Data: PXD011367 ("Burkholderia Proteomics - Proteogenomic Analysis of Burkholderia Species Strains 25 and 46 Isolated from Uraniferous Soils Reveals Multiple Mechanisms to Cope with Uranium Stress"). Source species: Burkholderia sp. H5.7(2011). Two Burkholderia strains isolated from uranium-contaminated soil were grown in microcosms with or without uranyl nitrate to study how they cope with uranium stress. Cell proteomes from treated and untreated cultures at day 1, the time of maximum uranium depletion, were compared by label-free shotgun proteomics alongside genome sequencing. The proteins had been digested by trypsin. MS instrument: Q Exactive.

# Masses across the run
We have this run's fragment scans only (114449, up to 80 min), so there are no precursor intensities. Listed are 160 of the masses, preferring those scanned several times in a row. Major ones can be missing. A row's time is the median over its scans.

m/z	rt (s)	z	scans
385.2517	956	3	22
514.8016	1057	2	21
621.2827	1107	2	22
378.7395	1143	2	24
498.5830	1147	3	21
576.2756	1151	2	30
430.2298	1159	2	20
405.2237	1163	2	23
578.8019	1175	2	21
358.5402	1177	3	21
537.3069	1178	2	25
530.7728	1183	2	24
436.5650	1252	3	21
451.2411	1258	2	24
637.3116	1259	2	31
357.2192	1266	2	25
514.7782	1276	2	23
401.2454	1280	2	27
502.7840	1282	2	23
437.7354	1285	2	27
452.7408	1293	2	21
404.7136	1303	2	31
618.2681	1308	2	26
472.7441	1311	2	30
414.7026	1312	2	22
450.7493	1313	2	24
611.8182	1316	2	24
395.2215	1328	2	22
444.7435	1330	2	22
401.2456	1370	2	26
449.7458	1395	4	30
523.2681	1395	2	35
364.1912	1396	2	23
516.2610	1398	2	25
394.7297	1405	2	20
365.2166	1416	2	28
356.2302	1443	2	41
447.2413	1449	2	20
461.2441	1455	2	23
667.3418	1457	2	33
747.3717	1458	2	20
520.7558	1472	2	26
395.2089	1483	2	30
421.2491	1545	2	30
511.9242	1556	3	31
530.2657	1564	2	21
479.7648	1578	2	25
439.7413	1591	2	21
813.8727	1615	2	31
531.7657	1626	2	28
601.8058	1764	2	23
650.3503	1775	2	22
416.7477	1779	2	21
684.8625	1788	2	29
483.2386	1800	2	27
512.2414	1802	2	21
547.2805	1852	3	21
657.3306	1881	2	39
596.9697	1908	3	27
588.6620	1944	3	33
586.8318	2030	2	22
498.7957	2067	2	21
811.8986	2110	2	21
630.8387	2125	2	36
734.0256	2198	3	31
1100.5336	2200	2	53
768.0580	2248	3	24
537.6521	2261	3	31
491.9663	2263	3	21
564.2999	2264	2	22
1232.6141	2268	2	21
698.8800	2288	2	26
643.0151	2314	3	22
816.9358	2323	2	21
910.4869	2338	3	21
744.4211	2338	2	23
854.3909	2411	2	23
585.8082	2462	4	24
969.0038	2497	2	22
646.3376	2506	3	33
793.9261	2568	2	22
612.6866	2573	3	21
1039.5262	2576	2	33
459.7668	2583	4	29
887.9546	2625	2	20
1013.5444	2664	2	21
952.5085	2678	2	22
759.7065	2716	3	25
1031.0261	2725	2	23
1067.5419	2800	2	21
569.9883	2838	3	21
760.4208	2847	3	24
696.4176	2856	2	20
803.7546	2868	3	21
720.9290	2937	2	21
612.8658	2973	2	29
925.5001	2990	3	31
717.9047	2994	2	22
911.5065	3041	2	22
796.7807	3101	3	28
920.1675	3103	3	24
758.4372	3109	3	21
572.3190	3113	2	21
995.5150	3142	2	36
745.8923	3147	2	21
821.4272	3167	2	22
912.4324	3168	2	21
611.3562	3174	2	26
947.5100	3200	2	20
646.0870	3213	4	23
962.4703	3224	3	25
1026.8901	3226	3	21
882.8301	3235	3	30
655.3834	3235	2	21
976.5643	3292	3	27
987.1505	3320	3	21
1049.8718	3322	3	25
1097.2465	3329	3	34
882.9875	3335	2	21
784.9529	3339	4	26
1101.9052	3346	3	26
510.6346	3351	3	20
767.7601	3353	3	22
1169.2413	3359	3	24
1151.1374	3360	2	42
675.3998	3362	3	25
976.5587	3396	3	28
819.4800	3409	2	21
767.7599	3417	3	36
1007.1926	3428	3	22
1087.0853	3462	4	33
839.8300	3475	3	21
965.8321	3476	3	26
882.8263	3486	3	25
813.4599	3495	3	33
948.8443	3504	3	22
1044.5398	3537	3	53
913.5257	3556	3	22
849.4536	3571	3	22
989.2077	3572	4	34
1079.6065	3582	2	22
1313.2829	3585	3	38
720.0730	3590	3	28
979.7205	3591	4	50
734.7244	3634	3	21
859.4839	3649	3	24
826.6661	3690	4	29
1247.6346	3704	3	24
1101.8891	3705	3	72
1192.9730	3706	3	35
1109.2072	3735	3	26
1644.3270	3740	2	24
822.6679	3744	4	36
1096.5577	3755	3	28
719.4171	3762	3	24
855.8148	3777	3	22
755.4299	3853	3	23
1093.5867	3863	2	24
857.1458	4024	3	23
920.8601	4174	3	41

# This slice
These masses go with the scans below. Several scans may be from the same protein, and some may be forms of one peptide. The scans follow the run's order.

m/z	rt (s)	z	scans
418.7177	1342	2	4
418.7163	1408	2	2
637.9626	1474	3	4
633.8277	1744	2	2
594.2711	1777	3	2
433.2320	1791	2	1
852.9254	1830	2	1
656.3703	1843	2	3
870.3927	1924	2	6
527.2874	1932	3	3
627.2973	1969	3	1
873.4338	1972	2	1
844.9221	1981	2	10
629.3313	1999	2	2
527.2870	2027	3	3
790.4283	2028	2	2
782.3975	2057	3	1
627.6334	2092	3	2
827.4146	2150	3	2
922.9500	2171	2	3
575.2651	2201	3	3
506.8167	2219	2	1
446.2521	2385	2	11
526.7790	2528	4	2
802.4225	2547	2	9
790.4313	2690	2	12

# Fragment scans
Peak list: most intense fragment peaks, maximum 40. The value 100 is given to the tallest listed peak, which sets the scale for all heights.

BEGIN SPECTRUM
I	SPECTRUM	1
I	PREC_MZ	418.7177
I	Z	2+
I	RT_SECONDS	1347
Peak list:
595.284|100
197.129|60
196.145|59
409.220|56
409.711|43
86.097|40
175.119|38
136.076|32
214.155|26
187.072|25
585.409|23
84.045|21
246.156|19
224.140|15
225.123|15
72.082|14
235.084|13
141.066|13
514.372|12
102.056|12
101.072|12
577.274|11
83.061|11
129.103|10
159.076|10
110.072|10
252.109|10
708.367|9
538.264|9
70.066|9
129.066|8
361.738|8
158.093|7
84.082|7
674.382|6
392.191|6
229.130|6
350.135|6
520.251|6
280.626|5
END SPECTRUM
Call: QLGEYAR
ID confidence: very high
Alternatives: none
Peak annotations: y1 at 175.119, y2 at 246.156, y3 at 409.220, y4 at 538.264, y5 at 595.284, y6 at 708.367, y1-NH3 at 158.093, y2-NH3 at 229.130, y3-NH3 at 392.191, y4-H2O at 520.251, y5-H2O at 577.274, b2-H2O at 224.140, b2-NH3 at 225.123, a1 at 101.072, a2 at 214.155, p-H2O++ at 409.711, internal GE-CO at 159.076, internal GE at 187.072, internal GEY at 350.135, imm. E-H2O at 84.045, imm. L/I at 86.097, imm. E at 102.056, imm. Y at 136.076

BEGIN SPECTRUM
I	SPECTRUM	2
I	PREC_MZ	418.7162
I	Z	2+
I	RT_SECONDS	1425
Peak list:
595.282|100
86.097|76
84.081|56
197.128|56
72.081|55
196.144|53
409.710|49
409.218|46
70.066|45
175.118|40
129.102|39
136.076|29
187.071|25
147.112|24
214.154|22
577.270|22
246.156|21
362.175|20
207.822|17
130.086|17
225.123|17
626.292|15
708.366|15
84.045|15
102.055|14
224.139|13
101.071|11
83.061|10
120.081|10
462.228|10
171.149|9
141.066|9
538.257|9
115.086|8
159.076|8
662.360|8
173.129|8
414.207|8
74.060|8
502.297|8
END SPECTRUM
The same precursor as scan 1. Recurring here: that scan's y1, y2, y3, y4, y5 and y6.
Call: QLGEYAR
ID confidence: very high
Alternatives: none
Peak annotations: y1 at 175.118, y2 at 246.156, y3 at 409.218, y4 at 538.257, y5 at 595.282, y6 at 708.366, y5-H2O at 577.270, b2-H2O at 224.139, b2-NH3 at 225.123, a1 at 101.071, a2 at 214.154, p-H2O++ at 409.710, internal GE-CO at 159.076, internal GE at 187.071, imm. E-H2O at 84.045, imm. L/I at 86.097, imm. E at 102.055, imm. Y at 136.076

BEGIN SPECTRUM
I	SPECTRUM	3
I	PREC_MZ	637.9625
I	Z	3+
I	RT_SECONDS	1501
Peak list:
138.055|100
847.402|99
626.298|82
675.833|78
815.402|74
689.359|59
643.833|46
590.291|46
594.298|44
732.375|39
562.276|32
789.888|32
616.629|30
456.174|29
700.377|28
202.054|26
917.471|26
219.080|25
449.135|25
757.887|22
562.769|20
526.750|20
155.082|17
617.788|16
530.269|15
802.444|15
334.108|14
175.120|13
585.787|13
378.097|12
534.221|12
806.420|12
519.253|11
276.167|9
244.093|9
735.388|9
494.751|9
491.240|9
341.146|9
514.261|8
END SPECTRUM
Call: AM(+15.99)DDLVQAAGGGSTSGM(+15.99)RR
ID confidence: high
Alternatives: none
Peak annotations: y1 at 175.120, y11++ at 526.750, y13++ at 626.298, y14++ at 675.833, y15++ at 732.375, y16++ at 789.888, y17++ at 847.402, b2 at 219.080, b3 at 334.108, b4 at 449.135, y11-CH4SO++ at 494.751, y13-CH4SO++ at 594.298, y13-NH3++ at 617.788, y14-CH4SO++ at 643.833, y15-CH4SO++ at 700.377, y16-CH4SO++ at 757.887, y17-CH4SO++ at 815.402, b2-CH4SO at 155.082, p-CH4SO+++ at 616.629, internal M(+15.99)DD at 378.097

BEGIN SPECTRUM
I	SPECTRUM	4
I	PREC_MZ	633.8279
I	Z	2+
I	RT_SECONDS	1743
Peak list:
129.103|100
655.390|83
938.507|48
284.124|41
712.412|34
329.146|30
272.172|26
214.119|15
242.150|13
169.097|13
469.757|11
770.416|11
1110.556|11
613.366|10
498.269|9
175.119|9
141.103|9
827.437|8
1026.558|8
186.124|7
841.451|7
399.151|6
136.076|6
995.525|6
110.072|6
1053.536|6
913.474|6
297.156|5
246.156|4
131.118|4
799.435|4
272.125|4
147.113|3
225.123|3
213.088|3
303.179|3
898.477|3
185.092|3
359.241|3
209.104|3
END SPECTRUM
Call: VGDPADPAQVARA
ID confidence: very high
Alternatives: none
Peak annotations: y2 at 246.156, y7 at 712.412, y8 at 827.437, y9 at 898.477, y10 at 995.525, y10++ at 498.269, y11 at 1110.556, b3 at 272.125, a2 at 129.103, internal DPA at 284.124, internal PAQ at 297.156, internal DPAD at 399.151

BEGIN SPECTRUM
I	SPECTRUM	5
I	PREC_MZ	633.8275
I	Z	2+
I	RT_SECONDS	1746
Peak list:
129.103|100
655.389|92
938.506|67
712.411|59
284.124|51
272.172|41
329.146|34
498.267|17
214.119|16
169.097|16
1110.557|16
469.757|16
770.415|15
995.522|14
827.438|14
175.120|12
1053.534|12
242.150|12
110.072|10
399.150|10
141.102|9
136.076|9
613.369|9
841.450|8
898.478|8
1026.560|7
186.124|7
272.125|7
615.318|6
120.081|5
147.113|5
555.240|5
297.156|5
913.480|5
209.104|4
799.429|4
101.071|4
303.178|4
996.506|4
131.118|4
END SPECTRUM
Same precursor as scan 4 and at about the same time. Recurring here: that scan's b3, y7, y8, y9, y10, y10++ and y11.
Call: VGDPADPAQVARA
ID confidence: high
Alternatives: none
Peak annotations: y7 at 712.411, y8 at 827.438, y9 at 898.478, y10 at 995.522, y10++ at 498.267, y11 at 1110.557, b3 at 272.125, b6 at 555.240, a2 at 129.103, internal DPA at 284.124, internal PAQ at 297.156, internal DPAD at 399.150, imm. Q at 101.071

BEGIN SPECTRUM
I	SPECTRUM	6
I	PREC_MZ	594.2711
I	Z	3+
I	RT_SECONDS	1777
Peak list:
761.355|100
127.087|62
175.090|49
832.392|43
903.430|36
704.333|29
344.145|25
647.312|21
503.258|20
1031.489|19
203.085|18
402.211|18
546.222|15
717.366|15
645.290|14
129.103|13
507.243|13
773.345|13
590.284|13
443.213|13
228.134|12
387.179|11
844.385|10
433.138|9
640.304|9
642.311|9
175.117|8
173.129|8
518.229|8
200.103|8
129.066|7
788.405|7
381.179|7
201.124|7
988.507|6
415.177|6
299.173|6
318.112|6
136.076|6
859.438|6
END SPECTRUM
Call: AMDDLVQAAGGGSTSGM(+57.02)R
ID confidence: moderate
Alternatives: none
Peak annotations: y1 at 175.117, b2 at 203.085, b3 at 318.112, b4 at 433.138, b5 at 546.222, b6 at 645.290, b7 at 773.345, b8 at 844.385, a2 at 175.090, a5 at 518.229, internal AAG at 200.103, internal VQA at 299.173, internal DDL at 344.145, internal DDLV at 443.213

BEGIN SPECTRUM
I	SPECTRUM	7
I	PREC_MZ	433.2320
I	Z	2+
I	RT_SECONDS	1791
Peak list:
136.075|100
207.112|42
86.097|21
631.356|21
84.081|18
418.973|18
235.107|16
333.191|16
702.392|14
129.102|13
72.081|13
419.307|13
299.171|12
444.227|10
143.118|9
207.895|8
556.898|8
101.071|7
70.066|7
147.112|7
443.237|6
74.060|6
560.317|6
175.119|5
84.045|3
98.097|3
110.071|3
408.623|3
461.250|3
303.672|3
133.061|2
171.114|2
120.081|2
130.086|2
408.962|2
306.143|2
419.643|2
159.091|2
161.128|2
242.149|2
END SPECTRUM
Call: YAAVQWK
ID confidence: very high
Alternatives: none
Peak annotations: y1 at 147.112, y2 at 333.191, y3 at 461.250, y4 at 560.317, y5 at 631.356, y6 at 702.392, b2 at 235.107, b3 at 306.143, y1-H2O at 129.102, y1-NH3 at 130.086, y3-H2O at 443.237, y3-NH3 at 444.227, a2 at 207.112, internal AV-CO at 143.118, internal AV at 171.114, internal AAV at 242.149, internal AVQ at 299.171, imm. V at 72.081, imm. Q-NH3 at 84.045, imm. K-NH3 at 84.081, imm. Q at 101.071, imm. Y at 136.075, imm. W at 159.091

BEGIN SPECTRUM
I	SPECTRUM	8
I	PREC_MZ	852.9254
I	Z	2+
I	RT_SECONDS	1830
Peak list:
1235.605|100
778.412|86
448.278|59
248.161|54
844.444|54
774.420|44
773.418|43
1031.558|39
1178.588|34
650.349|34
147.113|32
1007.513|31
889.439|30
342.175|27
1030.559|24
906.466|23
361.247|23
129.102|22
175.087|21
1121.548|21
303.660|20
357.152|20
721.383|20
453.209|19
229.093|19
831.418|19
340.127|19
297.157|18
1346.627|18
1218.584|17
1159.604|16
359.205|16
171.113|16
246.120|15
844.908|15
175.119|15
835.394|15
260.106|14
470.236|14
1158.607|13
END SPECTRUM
Call: IGGNQGGNTQGAW(+15.99)SLTK
ID confidence: high
Alternatives: none
Peak annotations: y1 at 147.113, y2 at 248.161, y3 at 361.247, y4 at 448.278, y5 at 650.349, y6 at 721.383, y7 at 778.412, y8 at 906.466, y9 at 1007.513, y10 at 1121.548, y11 at 1178.588, y12 at 1235.605, b2 at 171.113, b4 at 342.175, b5 at 470.236, y1-H2O at 129.102, y8-NH3 at 889.439, y12-NH3 at 1218.584, y13-NH3 at 1346.627, b5-NH3 at 453.209, internal GGN at 229.093, internal GGNQ at 357.152

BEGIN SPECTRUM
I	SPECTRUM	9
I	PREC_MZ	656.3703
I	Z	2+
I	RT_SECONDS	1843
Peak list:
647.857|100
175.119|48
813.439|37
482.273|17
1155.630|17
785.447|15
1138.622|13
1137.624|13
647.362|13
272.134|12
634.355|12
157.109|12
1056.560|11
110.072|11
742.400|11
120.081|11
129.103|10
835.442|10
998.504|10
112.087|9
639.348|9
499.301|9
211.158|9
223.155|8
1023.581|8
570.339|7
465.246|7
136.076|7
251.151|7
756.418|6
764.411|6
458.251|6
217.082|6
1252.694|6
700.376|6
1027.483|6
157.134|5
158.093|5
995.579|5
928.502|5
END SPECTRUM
Call: RVGATAWAPLNR
ID confidence: very high
Alternatives: none
Peak annotations: y1 at 175.119, y4 at 499.301, y5 at 570.339, y6 at 756.418, y8 at 928.502, y10 at 1056.560, y11 at 1155.630, b7 at 742.400, b8 at 813.439, b10 at 1023.581, b11 at 1137.624, y1-H2O at 157.109, y1-NH3 at 158.093, y2-NH3 at 272.134, y4-NH3 at 482.273, a8 at 785.447, a10 at 995.579, p-H2O++ at 647.362, p-NH3++ at 647.857, imm. R-NH3 at 112.087, b11 13C at 1138.622

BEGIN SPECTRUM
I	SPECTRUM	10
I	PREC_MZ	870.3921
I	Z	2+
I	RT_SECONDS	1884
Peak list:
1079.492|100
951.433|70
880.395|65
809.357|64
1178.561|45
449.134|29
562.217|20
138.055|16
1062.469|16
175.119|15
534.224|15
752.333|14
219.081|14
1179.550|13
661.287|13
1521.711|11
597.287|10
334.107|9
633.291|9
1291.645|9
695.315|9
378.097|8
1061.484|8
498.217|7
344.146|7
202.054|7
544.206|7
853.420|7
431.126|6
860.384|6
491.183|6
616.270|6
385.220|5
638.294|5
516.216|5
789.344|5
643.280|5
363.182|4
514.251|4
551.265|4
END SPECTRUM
Relative to scan 3, this peptide measures about 172.10 Da lighter. Shared peaks include that scan's b2, b3, b4 and y1.
Call: AM(+15.99)DDLVQAAGGGSTSGMR
ID confidence: very high
Alternatives: none
Peak annotations: y1 at 175.119, y3 at 363.182, y5 at 551.265, y6 at 638.294, y7 at 695.315, y8 at 752.333, y9 at 809.357, y10 at 880.395, y11 at 951.433, y12 at 1079.492, y13 at 1178.561, y14 at 1291.645, y16 at 1521.711, b2 at 219.081, b3 at 334.107, b4 at 449.134, b5 at 562.217, b6 at 661.287, b7 at 789.344, b8 at 860.384, y12-H2O at 1061.484, y12-NH3 at 1062.469, b4-H2O at 431.126, b5-CH4SO at 498.217, b5-H2O at 544.206, b6-CH4SO at 597.287, b6-H2O at 643.280, a5 at 534.224, a6 at 633.291, internal DDL at 344.146, internal M(+15.99)DD at 378.097, internal M(+15.99)DDL at 491.183

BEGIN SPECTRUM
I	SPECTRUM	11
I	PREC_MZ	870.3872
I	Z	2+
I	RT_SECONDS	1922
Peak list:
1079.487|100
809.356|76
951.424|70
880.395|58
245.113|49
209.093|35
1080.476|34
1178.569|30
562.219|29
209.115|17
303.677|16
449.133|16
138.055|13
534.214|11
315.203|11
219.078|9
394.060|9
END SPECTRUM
The same precursor as scan 10. Recurring here: that scan's b2, b4, b5, y9, y10, y11, y12 and y13.
Call: AM(+15.99)DDLVQAAGGGSTSGMR
ID confidence: high
Alternatives: none
Peak annotations: y9 at 809.356, y10 at 880.395, y11 at 951.424, y12 at 1079.487, y13 at 1178.569, b2 at 219.078, b4 at 449.133, b5 at 562.219

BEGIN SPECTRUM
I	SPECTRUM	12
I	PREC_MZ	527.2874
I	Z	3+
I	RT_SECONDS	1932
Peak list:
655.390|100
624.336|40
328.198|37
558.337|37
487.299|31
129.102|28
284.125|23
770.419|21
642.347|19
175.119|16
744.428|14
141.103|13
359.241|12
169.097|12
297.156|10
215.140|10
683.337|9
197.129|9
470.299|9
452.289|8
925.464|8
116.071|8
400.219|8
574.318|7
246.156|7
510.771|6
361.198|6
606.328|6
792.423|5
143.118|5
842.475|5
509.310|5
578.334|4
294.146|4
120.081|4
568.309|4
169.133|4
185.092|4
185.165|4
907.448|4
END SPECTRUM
Call: no peptide assigned

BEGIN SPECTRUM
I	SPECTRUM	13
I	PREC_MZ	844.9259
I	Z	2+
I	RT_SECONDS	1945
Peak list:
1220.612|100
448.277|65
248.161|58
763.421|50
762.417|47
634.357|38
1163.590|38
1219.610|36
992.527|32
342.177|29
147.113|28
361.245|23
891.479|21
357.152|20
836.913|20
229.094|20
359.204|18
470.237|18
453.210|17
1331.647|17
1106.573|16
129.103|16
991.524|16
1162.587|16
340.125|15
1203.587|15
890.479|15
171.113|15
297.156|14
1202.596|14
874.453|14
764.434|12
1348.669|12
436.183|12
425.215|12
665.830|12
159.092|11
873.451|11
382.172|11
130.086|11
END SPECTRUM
Relative to scan 8, this peptide measures about 16.00 Da lighter. The peaks in common include scan 8's b2, b4, b5, y1, y2, y3 and y4. Moved by the same mass: scan 8's y5 to 634.357, y7 to 762.417, y8 to 890.479, y9 to 991.524, y11 to 1162.587.
Call: IGGNQGGNTQGAWSLTK
ID confidence: very high
Alternatives: none
Peak annotations: y1 at 147.113, y2 at 248.161, y3 at 361.245, y4 at 448.277, y5 at 634.357, y7 at 762.417, y8 at 890.479, y9 at 991.524, y11 at 1162.587, y12 at 1219.610, b2 at 171.113, b4 at 342.177, b5 at 470.237, y1-H2O at 129.103, y1-NH3 at 130.086, y8-NH3 at 873.451, y13-NH3++ at 665.830, b5-NH3 at 453.210, internal GGN at 229.094, internal GGNQ at 357.152, imm. W at 159.092

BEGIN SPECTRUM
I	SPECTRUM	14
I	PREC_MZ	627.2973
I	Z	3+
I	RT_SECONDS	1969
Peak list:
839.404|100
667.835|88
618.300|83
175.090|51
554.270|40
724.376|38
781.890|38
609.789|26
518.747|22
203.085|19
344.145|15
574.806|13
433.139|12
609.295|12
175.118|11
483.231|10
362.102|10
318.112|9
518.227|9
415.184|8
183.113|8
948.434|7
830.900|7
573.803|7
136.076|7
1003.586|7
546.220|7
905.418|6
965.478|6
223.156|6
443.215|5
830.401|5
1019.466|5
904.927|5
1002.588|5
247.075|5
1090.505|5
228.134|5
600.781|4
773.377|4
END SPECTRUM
Call: AMDDLVQAAGGGSTSGMRR
ID confidence: very high
Alternatives: none
Peak annotations: y1 at 175.118, y10++ at 483.231, y11++ at 518.747, y12++ at 554.270, y13++ at 618.300, y14++ at 667.835, y15++ at 724.376, y16++ at 781.890, y17++ at 839.404, y18++ at 904.927, b2 at 203.085, b3 at 318.112, b4 at 433.139, b5 at 546.220, y10-NH3 at 948.434, y11-NH3 at 1019.466, y12-NH3 at 1090.505, y13-H2O++ at 609.295, y13-NH3++ at 609.789, y16-NH3++ at 773.377, y17-H2O++ at 830.401, a2 at 175.090, a5 at 518.227, internal VQ at 228.134, internal MD at 247.075, internal DDL at 344.145, internal MDD at 362.102, internal DDLV at 443.215, y17-H2O++ 13C at 830.900

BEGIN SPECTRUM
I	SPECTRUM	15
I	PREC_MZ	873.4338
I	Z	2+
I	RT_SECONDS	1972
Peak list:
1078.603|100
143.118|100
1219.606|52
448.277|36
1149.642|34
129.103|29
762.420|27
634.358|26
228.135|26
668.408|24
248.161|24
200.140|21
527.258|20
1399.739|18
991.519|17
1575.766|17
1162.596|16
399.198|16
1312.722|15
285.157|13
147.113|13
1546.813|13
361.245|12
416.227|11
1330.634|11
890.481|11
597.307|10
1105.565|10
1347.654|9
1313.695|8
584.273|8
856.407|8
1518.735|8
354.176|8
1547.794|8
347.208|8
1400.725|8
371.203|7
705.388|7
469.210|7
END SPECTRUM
Relative to scan 13, the neutral mass is about 57.02 Da heavier. Recurring here: scan 13's y3, y4, y5, y7, y8, y9, y11 and y12. Moved by the same mass: scan 13's b2 to 228.135, b4 to 399.198, b5 to 527.258.
Call: (+57.02)-IGGNQGGNTQGAWSLTK
ID confidence: high
Alternatives: none
Peak annotations: y1 at 147.113, y2 at 248.161, y3 at 361.245, y4 at 448.277, y5 at 634.358, y6 at 705.388, y7 at 762.420, y8 at 890.481, y9 at 991.519, y10 at 1105.565, y11 at 1162.596, y12 at 1219.606, y13 at 1347.654, y15 at 1518.735, y16 at 1575.766, b2 at 228.135, b3 at 285.157, b4 at 399.198, b5 at 527.258, b6 at 584.273, y1-H2O at 129.103, y13-NH3 at 1330.634, a1 at 143.118, a2 at 200.140, a4 at 371.203

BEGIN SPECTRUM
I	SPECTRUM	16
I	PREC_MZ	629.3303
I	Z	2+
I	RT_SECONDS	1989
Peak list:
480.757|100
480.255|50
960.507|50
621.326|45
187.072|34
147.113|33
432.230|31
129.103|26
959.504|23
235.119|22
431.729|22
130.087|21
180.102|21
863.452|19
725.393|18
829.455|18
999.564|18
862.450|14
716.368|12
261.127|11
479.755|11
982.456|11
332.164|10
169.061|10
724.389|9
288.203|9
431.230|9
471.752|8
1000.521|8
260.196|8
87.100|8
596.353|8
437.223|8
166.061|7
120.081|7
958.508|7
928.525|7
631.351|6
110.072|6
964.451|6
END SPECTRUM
Call: EGLPHETFSLK
ID confidence: very high
Alternatives: none
Peak annotations: y1 at 147.113, y2 at 260.196, y6 at 724.389, y7++ at 431.230, y8 at 958.508, y8++ at 479.755, b2 at 187.072, b6++ at 332.164, y1-H2O at 129.103, y1-NH3 at 130.087, b2-H2O at 169.061, imm. H at 110.072, imm. F at 120.081

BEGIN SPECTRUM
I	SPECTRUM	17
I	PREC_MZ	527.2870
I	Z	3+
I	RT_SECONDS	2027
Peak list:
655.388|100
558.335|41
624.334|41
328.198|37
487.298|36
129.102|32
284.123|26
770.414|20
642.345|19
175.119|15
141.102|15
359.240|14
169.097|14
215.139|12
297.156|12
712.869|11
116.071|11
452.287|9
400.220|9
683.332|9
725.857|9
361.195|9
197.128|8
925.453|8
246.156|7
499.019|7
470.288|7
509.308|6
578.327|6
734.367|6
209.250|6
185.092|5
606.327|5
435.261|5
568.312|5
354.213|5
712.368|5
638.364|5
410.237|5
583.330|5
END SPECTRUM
Call: none found

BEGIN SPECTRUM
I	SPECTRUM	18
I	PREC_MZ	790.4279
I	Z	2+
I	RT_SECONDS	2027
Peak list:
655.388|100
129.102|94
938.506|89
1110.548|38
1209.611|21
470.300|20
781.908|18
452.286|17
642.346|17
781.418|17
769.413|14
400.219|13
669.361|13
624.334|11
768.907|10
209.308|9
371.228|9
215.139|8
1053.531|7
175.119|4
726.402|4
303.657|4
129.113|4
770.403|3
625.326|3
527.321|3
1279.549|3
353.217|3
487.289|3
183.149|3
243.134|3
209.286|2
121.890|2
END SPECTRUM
Call: ELKVGDPADPAQVAR(+14.02)
ID confidence: very low
Alternatives: ELKVGDPAD(+14.02)PAQVAR (very low)
These differ only in where the modification sits.
Peak annotations for the leading candidate: y6 at 655.388, y7 at 770.403, y9 at 938.506, y10 at 1053.531, y11 at 1110.548, y12 at 1209.611, y13++ at 669.361, b2 at 243.134, b3 at 371.228, b4 at 470.300, b5 at 527.321, b6 at 642.346, b3-H2O at 353.217, b4-H2O at 452.286, b6-H2O at 624.334, b6-NH3 at 625.326, a2 at 215.139, p-H2O++ at 781.418, p-NH3++ at 781.908, internal KVGD at 400.219

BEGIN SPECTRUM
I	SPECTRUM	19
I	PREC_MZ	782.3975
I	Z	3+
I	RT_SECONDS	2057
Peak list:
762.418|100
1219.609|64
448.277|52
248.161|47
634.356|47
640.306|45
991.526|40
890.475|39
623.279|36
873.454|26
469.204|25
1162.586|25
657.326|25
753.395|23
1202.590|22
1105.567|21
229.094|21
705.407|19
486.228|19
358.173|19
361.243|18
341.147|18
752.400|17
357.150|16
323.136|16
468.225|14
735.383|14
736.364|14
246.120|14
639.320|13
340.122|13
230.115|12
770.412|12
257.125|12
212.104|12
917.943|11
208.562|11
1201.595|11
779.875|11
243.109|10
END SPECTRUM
Against scan 15, this peptide measures about 599.32 Da heavier. Recurring here: scan 15's y4, y5, y7, y8, y9, y10, y11 and y12.
Call: QTQQK(+43.01)IGGNQGGNTQGAWSLTK
ID confidence: high
Alternatives: none
Peak annotations: y2 at 248.161, y3 at 361.243, y4 at 448.277, y5 at 634.356, y7 at 762.418, y8 at 890.475, y9 at 991.526, y10 at 1105.567, y11 at 1162.586, y12 at 1219.609, b2 at 230.115, b3 at 358.173, b4 at 486.228, b5 at 657.326, b6 at 770.412, y8-NH3 at 873.454, y12-H2O at 1201.595, y12-NH3 at 1202.590, y16-NH3++ at 779.875, b2-H2O at 212.104, b3-NH3 at 341.147, b4-H2O at 468.225, b4-NH3 at 469.204, b5-H2O at 639.320, b5-NH3 at 640.306, b6-H2O at 752.400, b6-NH3 at 753.395, internal GGN at 229.094, internal NQ at 243.109, internal QQ at 257.125, internal GGNQ at 357.150

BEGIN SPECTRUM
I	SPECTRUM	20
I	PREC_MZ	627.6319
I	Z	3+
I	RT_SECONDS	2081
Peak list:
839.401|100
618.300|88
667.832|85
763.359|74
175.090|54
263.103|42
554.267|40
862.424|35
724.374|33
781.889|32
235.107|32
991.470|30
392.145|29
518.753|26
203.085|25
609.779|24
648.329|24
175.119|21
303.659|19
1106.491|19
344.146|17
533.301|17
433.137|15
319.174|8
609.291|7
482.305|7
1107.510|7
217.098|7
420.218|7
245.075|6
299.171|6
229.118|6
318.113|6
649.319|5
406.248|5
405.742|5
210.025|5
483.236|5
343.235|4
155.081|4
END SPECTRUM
Call: AMDDLVQAAGGGSTSGMRR as its M+1 isotope
ID confidence: very high
Alternatives: none
Peak annotations: y1 at 175.119, y5++ at 303.659, y10++ at 483.236, y11++ at 518.753, y12++ at 554.267, y13++ at 618.300, y14++ at 667.832, y15++ at 724.374, y16++ at 781.889, y17++ at 839.401, b2 at 203.085, b3 at 318.113, b4 at 433.137, y13-H2O++ at 609.291, y13-NH3++ at 609.779, a2 at 175.090, internal DL at 229.118, internal VQA at 299.171, internal DDL at 344.146

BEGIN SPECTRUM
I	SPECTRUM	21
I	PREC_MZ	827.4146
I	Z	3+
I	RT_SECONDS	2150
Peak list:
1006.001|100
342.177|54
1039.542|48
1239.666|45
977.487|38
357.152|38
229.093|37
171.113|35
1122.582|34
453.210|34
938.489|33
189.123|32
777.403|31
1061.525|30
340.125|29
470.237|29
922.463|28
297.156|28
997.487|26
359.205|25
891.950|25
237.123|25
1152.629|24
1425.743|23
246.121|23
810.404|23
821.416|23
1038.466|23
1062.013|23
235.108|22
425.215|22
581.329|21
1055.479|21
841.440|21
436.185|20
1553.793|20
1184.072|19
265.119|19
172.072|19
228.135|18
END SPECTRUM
Against scan 13, the neutral mass is about 791.38 Da heavier. Shared peaks include scan 13's b2, b4 and b5. Shifted by that mass: scan 13's y1 to 938.489 (y8 here), y2 to 1039.542 (y9 here), y3 to 1152.629 (y10 here), y4 to 1239.666 (y11 here), y5 to 1425.743 (y12 here).
Call: IGGNQGGNTQGAWSLTKNDKTYAV
ID confidence: very high
Alternatives: none
Peak annotations: y2 at 189.123, y5 at 581.329, y7 at 810.404, y8 at 938.489, y9 at 1039.542, y10 at 1152.629, y11 at 1239.666, y12 at 1425.743, y14 at 1553.793, y14++ at 777.403, y15++ at 841.440, y16++ at 891.950, y18++ at 977.487, y19++ at 1006.001, y23++ at 1184.072, b2 at 171.113, b3 at 228.135, b4 at 342.177, b5 at 470.237, b12 at 1055.479, y19-NH3++ at 997.487, y20-NH3++ at 1061.525, b5-NH3 at 453.210, b12-NH3 at 1038.466, p-H2O+++ at 821.416, internal GN at 172.072, internal GGN at 229.093, internal YA at 235.108, internal TY-CO at 237.123, internal TY at 265.119, internal GGNQ at 357.152

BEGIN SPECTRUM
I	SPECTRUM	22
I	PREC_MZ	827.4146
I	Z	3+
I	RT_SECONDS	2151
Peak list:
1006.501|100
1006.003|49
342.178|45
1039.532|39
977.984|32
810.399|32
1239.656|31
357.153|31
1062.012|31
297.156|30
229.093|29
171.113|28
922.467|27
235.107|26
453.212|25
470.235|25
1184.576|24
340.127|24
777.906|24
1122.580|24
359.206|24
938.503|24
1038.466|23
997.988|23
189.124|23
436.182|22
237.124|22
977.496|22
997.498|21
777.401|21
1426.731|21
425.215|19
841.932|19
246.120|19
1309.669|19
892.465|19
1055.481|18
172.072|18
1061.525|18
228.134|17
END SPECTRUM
The same precursor as scan 21 and at about the same time. Shared peaks include scan 21's y2, y7, y8, y9, y11, y14++, y18++ and y19++.
Call: IGGNQGGNTQGAWSLTKNDKTYAV
ID confidence: very high
Alternatives: none
Peak annotations: y2 at 189.124, y7 at 810.399, y8 at 938.503, y9 at 1039.532, y11 at 1239.656, y14++ at 777.401, y18++ at 977.496, y19++ at 1006.003, b2 at 171.113, b3 at 228.134, b4 at 342.178, b5 at 470.235, b12 at 1055.481, y20-NH3++ at 1061.525, b5-NH3 at 453.212, b12-NH3 at 1038.466, internal GN at 172.072, internal GGN at 229.093, internal YA at 235.107, internal GGNQ at 357.153, y14++ 13C at 777.906, y19++ 13C at 1006.501

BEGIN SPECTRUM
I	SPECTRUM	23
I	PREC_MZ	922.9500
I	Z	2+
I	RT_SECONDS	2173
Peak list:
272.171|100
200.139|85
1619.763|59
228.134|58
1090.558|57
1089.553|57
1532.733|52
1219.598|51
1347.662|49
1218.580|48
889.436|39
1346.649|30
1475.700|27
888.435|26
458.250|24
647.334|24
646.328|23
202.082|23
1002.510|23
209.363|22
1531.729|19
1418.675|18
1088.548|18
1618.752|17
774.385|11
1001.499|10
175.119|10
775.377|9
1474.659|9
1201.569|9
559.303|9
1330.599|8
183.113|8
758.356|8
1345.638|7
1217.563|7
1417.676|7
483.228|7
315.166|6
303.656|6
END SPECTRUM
Call: NLSGGAQ(+0.98)QSLNQSTWPR
ID confidence: low
Alternatives: NLSGGAQQ(+0.98)SLNQSTWPR (low)
Peak annotations for the leading candidate: y1 at 175.119, y2 at 272.171, y3 at 458.250, y4 at 559.303, y5 at 646.328, y6 at 774.385, y7 at 888.435, y8 at 1001.499, y9 at 1088.548, y11 at 1345.638, b2 at 228.134, b3 at 315.166, a2 at 200.139, internal SGG at 202.082

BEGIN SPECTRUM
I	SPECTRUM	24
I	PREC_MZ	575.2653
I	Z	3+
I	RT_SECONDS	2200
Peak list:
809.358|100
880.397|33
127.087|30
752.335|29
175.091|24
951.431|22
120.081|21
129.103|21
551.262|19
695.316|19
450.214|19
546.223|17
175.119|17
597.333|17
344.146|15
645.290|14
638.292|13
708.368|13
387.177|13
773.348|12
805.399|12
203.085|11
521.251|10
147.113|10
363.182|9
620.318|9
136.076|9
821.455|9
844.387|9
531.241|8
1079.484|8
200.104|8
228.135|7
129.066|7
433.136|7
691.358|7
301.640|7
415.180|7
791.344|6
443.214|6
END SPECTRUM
Relative to scan 11, the neutral mass is about 15.99 Da lighter. Shared peaks include that scan's y9, y10, y11 and y12. Moved by the same mass: that scan's b2 to 203.085, b4 to 433.136, b5 to 546.223.
Call: AMDDLVQAAGGGSTSGMR
ID confidence: very high
Alternatives: none
Peak annotations: y1 at 175.119, y3 at 363.182, y4 at 450.214, y5 at 551.262, y6 at 638.292, y7 at 695.316, y8 at 752.335, y9 at 809.358, y10 at 880.397, y11 at 951.431, y12 at 1079.484, b2 at 203.085, b4 at 433.136, b5 at 546.223, b6 at 645.290, b7 at 773.348, b8 at 844.387, y9-H2O at 791.344, y12-H2O++ at 531.241, a2 at 175.091, internal AG at 129.066, internal QA at 200.104, internal VQ at 228.135, internal DDL at 344.146, internal DDLV at 443.214
Probably co-isolated: VVHTEAALVNAVNMTR/3 at m/z 575.64, with y4 at 521.251, y5 at 620.318, y6 at 691.358, b7 at 708.368, y7 at 805.399, b8 at 821.455

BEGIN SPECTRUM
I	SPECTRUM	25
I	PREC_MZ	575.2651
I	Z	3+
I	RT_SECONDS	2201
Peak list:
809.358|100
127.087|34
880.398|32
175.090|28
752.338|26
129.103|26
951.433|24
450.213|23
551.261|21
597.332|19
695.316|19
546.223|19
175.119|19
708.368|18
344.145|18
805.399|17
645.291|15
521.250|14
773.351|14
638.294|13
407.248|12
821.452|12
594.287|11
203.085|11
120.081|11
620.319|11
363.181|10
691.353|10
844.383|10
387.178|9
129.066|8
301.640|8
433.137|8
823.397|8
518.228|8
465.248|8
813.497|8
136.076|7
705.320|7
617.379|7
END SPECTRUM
The same precursor as scan 24 and at about the same time. Shared peaks include that scan's y4, y5, y6, y7, y8, y9, y10 and y11.
Call: AMDDLVQAAGGGSTSGMR
ID confidence: very high
Alternatives: none
Peak annotations: y1 at 175.119, y3 at 363.181, y4 at 450.213, y5 at 551.261, y6 at 638.294, y7 at 695.316, y8 at 752.338, y9 at 809.358, y10 at 880.398, y11 at 951.433, b2 at 203.085, b4 at 433.137, b5 at 546.223, b6 at 645.291, b7 at 773.351, b8 at 844.383, a2 at 175.090, a5 at 518.228, internal AG at 129.066, internal DDL at 344.145
Probably co-isolated: VVHTEAALVNAVNMTR/3 at m/z 575.64, with y4 at 521.250, y5 at 620.319, y6 at 691.353, b7 at 708.368, y7 at 805.399, b8 at 821.452

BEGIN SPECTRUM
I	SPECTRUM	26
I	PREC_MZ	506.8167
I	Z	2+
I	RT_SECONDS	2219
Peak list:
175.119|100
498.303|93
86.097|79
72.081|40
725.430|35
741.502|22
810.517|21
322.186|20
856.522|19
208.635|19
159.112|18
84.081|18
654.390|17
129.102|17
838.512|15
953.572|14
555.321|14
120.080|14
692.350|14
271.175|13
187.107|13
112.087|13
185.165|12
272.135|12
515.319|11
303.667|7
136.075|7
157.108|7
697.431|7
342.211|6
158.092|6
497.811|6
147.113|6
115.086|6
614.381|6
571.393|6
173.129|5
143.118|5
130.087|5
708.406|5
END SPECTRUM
Call: RDAVLVALR
ID confidence: very high
Alternatives: none
Peak annotations: y1 at 175.119, y5 at 571.393, y7 at 741.502, y8 at 856.522, b2 at 272.135, b5 at 555.321, b6 at 654.390, b7 at 725.430, b8 at 838.512, y1-H2O at 157.108, y1-NH3 at 158.092, y2-NH3 at 271.175, y3-NH3 at 342.211, b7-NH3 at 708.406, a7 at 697.431, a8 at 810.517, p-H2O++ at 497.811, p-NH3++ at 498.303, imm. V at 72.081, imm. L/I at 86.097, imm. R-NH3 at 112.087

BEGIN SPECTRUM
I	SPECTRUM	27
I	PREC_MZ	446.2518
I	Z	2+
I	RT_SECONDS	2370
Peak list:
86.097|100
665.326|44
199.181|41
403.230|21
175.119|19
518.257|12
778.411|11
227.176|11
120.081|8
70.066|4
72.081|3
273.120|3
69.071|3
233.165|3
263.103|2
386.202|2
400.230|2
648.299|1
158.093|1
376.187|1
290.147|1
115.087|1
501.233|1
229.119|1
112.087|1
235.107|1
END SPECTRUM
Call: ILFDIDR
ID confidence: very high
Alternatives: none
Peak annotations: y1 at 175.119, y2 at 290.147, y3 at 403.230, y4 at 518.257, y5 at 665.326, y6 at 778.411, b2 at 227.176, y1-NH3 at 158.093, y2-NH3 at 273.120, y3-NH3 at 386.202, y4-NH3 at 501.233, y5-NH3 at 648.299, a2 at 199.181, internal DI at 229.119, internal FD-CO at 235.107, internal FD at 263.103, internal LFD at 376.187, imm. L/I at 86.097, imm. R-NH3 at 112.087, imm. F at 120.081

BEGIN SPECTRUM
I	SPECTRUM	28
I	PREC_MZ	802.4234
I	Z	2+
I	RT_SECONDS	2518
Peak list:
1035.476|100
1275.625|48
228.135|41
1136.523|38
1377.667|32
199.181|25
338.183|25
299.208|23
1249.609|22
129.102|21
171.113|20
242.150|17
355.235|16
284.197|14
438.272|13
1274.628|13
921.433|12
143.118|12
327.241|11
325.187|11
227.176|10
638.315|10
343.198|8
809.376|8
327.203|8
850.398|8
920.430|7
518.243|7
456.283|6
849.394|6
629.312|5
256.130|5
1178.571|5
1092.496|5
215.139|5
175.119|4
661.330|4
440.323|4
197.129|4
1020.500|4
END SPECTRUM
Call: LIGALTPELNEDYR
ID confidence: very high
Alternatives: none
Peak annotations: y1 at 175.119, y2 at 338.183, y6 at 809.376, y8 at 1035.476, y8++ at 518.243, y9 at 1136.523, y10 at 1249.609, y12 at 1377.667, b2 at 227.176, b3 at 284.197, b4 at 355.235, a2 at 199.181, a4 at 327.241, internal IG-CO at 143.118, internal IG at 171.113, internal LT-H2O at 197.129, internal LT at 215.139, internal LN at 228.135, internal IGA at 242.150, internal GALT at 343.198

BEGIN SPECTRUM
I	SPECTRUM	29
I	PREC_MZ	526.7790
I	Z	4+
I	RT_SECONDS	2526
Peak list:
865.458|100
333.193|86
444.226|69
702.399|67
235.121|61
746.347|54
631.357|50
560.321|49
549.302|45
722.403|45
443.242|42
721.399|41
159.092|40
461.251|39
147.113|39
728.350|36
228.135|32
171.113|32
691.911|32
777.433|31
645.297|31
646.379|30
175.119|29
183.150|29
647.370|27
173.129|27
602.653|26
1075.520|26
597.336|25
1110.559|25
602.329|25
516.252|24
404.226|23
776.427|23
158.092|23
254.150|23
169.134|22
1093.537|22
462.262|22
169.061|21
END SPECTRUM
Compared with scan 7, this peptide measures about 1238.64 Da heavier. Shared peaks include scan 7's y1, y2, y3, y4, y5 and y6.
Call: EGLPHETFSLKYAAVQWK
ID confidence: very high
Alternatives: none
Peak annotations: y1 at 147.113, y2 at 333.193, y3 at 461.251, y4 at 560.321, y5 at 631.357, y6 at 702.399, y7 at 865.458, y10++ at 597.336, y12++ at 721.399, y3-H2O at 443.242, y3-NH3 at 444.226, b2-H2O at 169.061, b5-H2O at 516.252, b6-H2O at 645.297, b7-H2O at 746.347, b10-H2O at 1093.537, internal GL at 171.113, internal VQ at 228.135, internal PH at 235.121, imm. W at 159.092

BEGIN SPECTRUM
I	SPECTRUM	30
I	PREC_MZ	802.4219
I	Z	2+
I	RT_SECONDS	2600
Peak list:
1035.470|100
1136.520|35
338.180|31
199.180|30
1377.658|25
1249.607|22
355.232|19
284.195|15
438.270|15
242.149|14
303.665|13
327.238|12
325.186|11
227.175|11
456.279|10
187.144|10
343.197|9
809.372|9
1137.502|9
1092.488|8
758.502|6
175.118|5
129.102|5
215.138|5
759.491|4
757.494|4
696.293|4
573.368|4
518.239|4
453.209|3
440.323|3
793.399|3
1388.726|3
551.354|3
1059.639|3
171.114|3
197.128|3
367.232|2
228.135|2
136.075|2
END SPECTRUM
Same precursor as scan 28. The peaks in common include that scan's y1, y2, y6, y8, y8++, y9, y10 and y12.
Call: LIGALTPELNEDYR
ID confidence: very high
Alternatives: none
Peak annotations: y1 at 175.118, y2 at 338.180, y3 at 453.209, y5 at 696.293, y6 at 809.372, y8 at 1035.470, y8++ at 518.239, y9 at 1136.520, y10 at 1249.607, y12 at 1377.658, b2 at 227.175, b3 at 284.195, b4 at 355.232, b6-H2O at 551.354, a2 at 199.180, a4 at 327.238, internal IG at 171.114, internal LT-CO at 187.144, internal LT-H2O at 197.128, internal LT at 215.138, internal LN at 228.135, internal IGA at 242.149, internal GALT at 343.197, imm. Y at 136.075

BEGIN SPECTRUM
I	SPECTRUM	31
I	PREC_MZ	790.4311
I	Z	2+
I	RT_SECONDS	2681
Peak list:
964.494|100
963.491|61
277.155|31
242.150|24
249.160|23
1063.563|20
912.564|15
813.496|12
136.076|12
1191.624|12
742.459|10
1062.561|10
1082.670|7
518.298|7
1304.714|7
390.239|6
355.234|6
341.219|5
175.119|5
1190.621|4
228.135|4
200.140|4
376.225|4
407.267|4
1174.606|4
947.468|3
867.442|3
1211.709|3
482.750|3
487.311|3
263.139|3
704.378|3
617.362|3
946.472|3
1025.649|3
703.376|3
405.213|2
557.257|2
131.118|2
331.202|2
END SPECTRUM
Call: YLLQVP(+15.99)FSELQAR
ID confidence: moderate
Alternatives: none
Peak annotations: y1 at 175.119, y6 at 703.376, y8 at 963.491, y9 at 1062.561, y10 at 1190.621, b2 at 277.155, b3 at 390.239, b4 at 518.298, b5 at 617.362, y8-NH3 at 946.472, a2 at 249.160, internal LQV at 341.219, internal LLQ at 355.234, imm. Y at 136.076

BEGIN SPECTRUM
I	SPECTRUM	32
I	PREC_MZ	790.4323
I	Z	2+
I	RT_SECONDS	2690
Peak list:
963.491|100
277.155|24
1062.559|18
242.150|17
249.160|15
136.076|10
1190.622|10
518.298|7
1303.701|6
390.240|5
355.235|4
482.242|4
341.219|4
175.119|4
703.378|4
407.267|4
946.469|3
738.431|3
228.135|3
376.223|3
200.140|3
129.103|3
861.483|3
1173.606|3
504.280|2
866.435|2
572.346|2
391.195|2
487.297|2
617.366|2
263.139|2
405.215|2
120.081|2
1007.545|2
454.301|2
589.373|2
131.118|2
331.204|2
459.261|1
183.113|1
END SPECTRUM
Call: YLLQVP(+15.99)FSELQAR
ID confidence: low
Alternatives: none
Peak annotations: y1 at 175.119, y4 at 487.297, y6 at 703.378, y8 at 963.491, y9 at 1062.559, y10 at 1190.622, y11 at 1303.701, b2 at 277.155, b3 at 390.240, b4 at 518.298, b5 at 617.366, y8-NH3 at 946.469, a2 at 249.160, a5 at 589.373, internal QV-CO at 200.140, internal QV at 228.135, internal LQ at 242.150, internal LQV at 341.219, internal LLQ at 355.235, internal LLQV at 454.301, imm. F at 120.081, imm. Y at 136.076

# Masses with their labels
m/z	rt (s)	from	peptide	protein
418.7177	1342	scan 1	QLGEYAR	Uncharacterized protein (A0A102LMR6)
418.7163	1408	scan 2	QLGEYAR	Uncharacterized protein (A0A102LMR6)
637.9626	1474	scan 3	AM(+15.99)DDLVQAAGGGSTSGM(+15.99)RR	Uncharacterized protein (A0A102LMR6)
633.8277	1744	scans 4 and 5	VGDPADPAQVARA	Uncharacterized protein (A0A102LMR6)
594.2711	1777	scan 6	AMDDLVQAAGGGSTSGM(+57.02)R (uncertain)	Uncharacterized protein (A0A102LMR6), if the peptide is right
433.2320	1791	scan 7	YAAVQWK	hcp
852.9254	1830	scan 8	IGGNQGGNTQGAW(+15.99)SLTK	hcp
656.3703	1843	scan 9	RVGATAWAPLNR	Uncharacterized protein (A0A102LMR6)
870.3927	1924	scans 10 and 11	AM(+15.99)DDLVQAAGGGSTSGMR	Uncharacterized protein (A0A102LMR6)
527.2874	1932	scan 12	unassigned	-
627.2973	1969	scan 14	AMDDLVQAAGGGSTSGMRR	Uncharacterized protein (A0A102LMR6)
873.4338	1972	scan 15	(+57.02)-IGGNQGGNTQGAWSLTK	hcp
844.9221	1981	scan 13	IGGNQGGNTQGAWSLTK	hcp
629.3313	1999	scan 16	EGLPHETFSLK	hcp
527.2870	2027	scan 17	unassigned	-
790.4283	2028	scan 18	ELKVGDPADPAQVAR(+14.02) (only a guess)	Uncharacterized protein (A0A102LMR6), if the peptide is right
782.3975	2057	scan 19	QTQQK(+43.01)IGGNQGGNTQGAWSLTK	hcp
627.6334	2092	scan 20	AMDDLVQAAGGGSTSGMRR as its M+1 isotope	Uncharacterized protein (A0A102LMR6)
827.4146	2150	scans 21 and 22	IGGNQGGNTQGAWSLTKNDKTYAV	hcp
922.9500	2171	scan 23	NLSGGAQ(+0.98)QSLNQSTWPR (uncertain)	Uncharacterized protein (A0A102LMR6)
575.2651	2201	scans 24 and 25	AMDDLVQAAGGGSTSGMR	Uncharacterized protein (A0A102LMR6)
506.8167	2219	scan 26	RDAVLVALR	Uncharacterized protein (A0A102LMR6)
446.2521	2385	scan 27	ILFDIDR	a variant or close relative of Uncharacterized protein (A0A102LMR6)
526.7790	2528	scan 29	EGLPHETFSLKYAAVQWK	hcp
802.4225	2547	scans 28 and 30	LIGALTPELNEDYR	Uncharacterized protein (A0A102LMR6)
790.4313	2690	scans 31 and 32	YLLQVP(+15.99)FSELQAR (uncertain)	Uncharacterized protein (A0A102LMR6), if the peptide is right

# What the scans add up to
- Scans 1, 2, 3, 4, 5, 9, 10, 11, 14, 20, 23, 24, 25, 26, 27, 28 and 30: 9 peptides of Uncharacterized protein (WI38_02900, A0A102LMR6, Burkholderia ubonensis) or of its close relatives. Scans 6, 18, 31 and 32 may belong here too.
- Scans 7, 8, 13, 15, 16, 19, 21, 22 and 29: 6 peptides of Type VI secretion system tube protein Hcp (hcp, A0A106IEA9, Burkholderia ubonensis). These scans cover residues 121-167 of its 167 residues.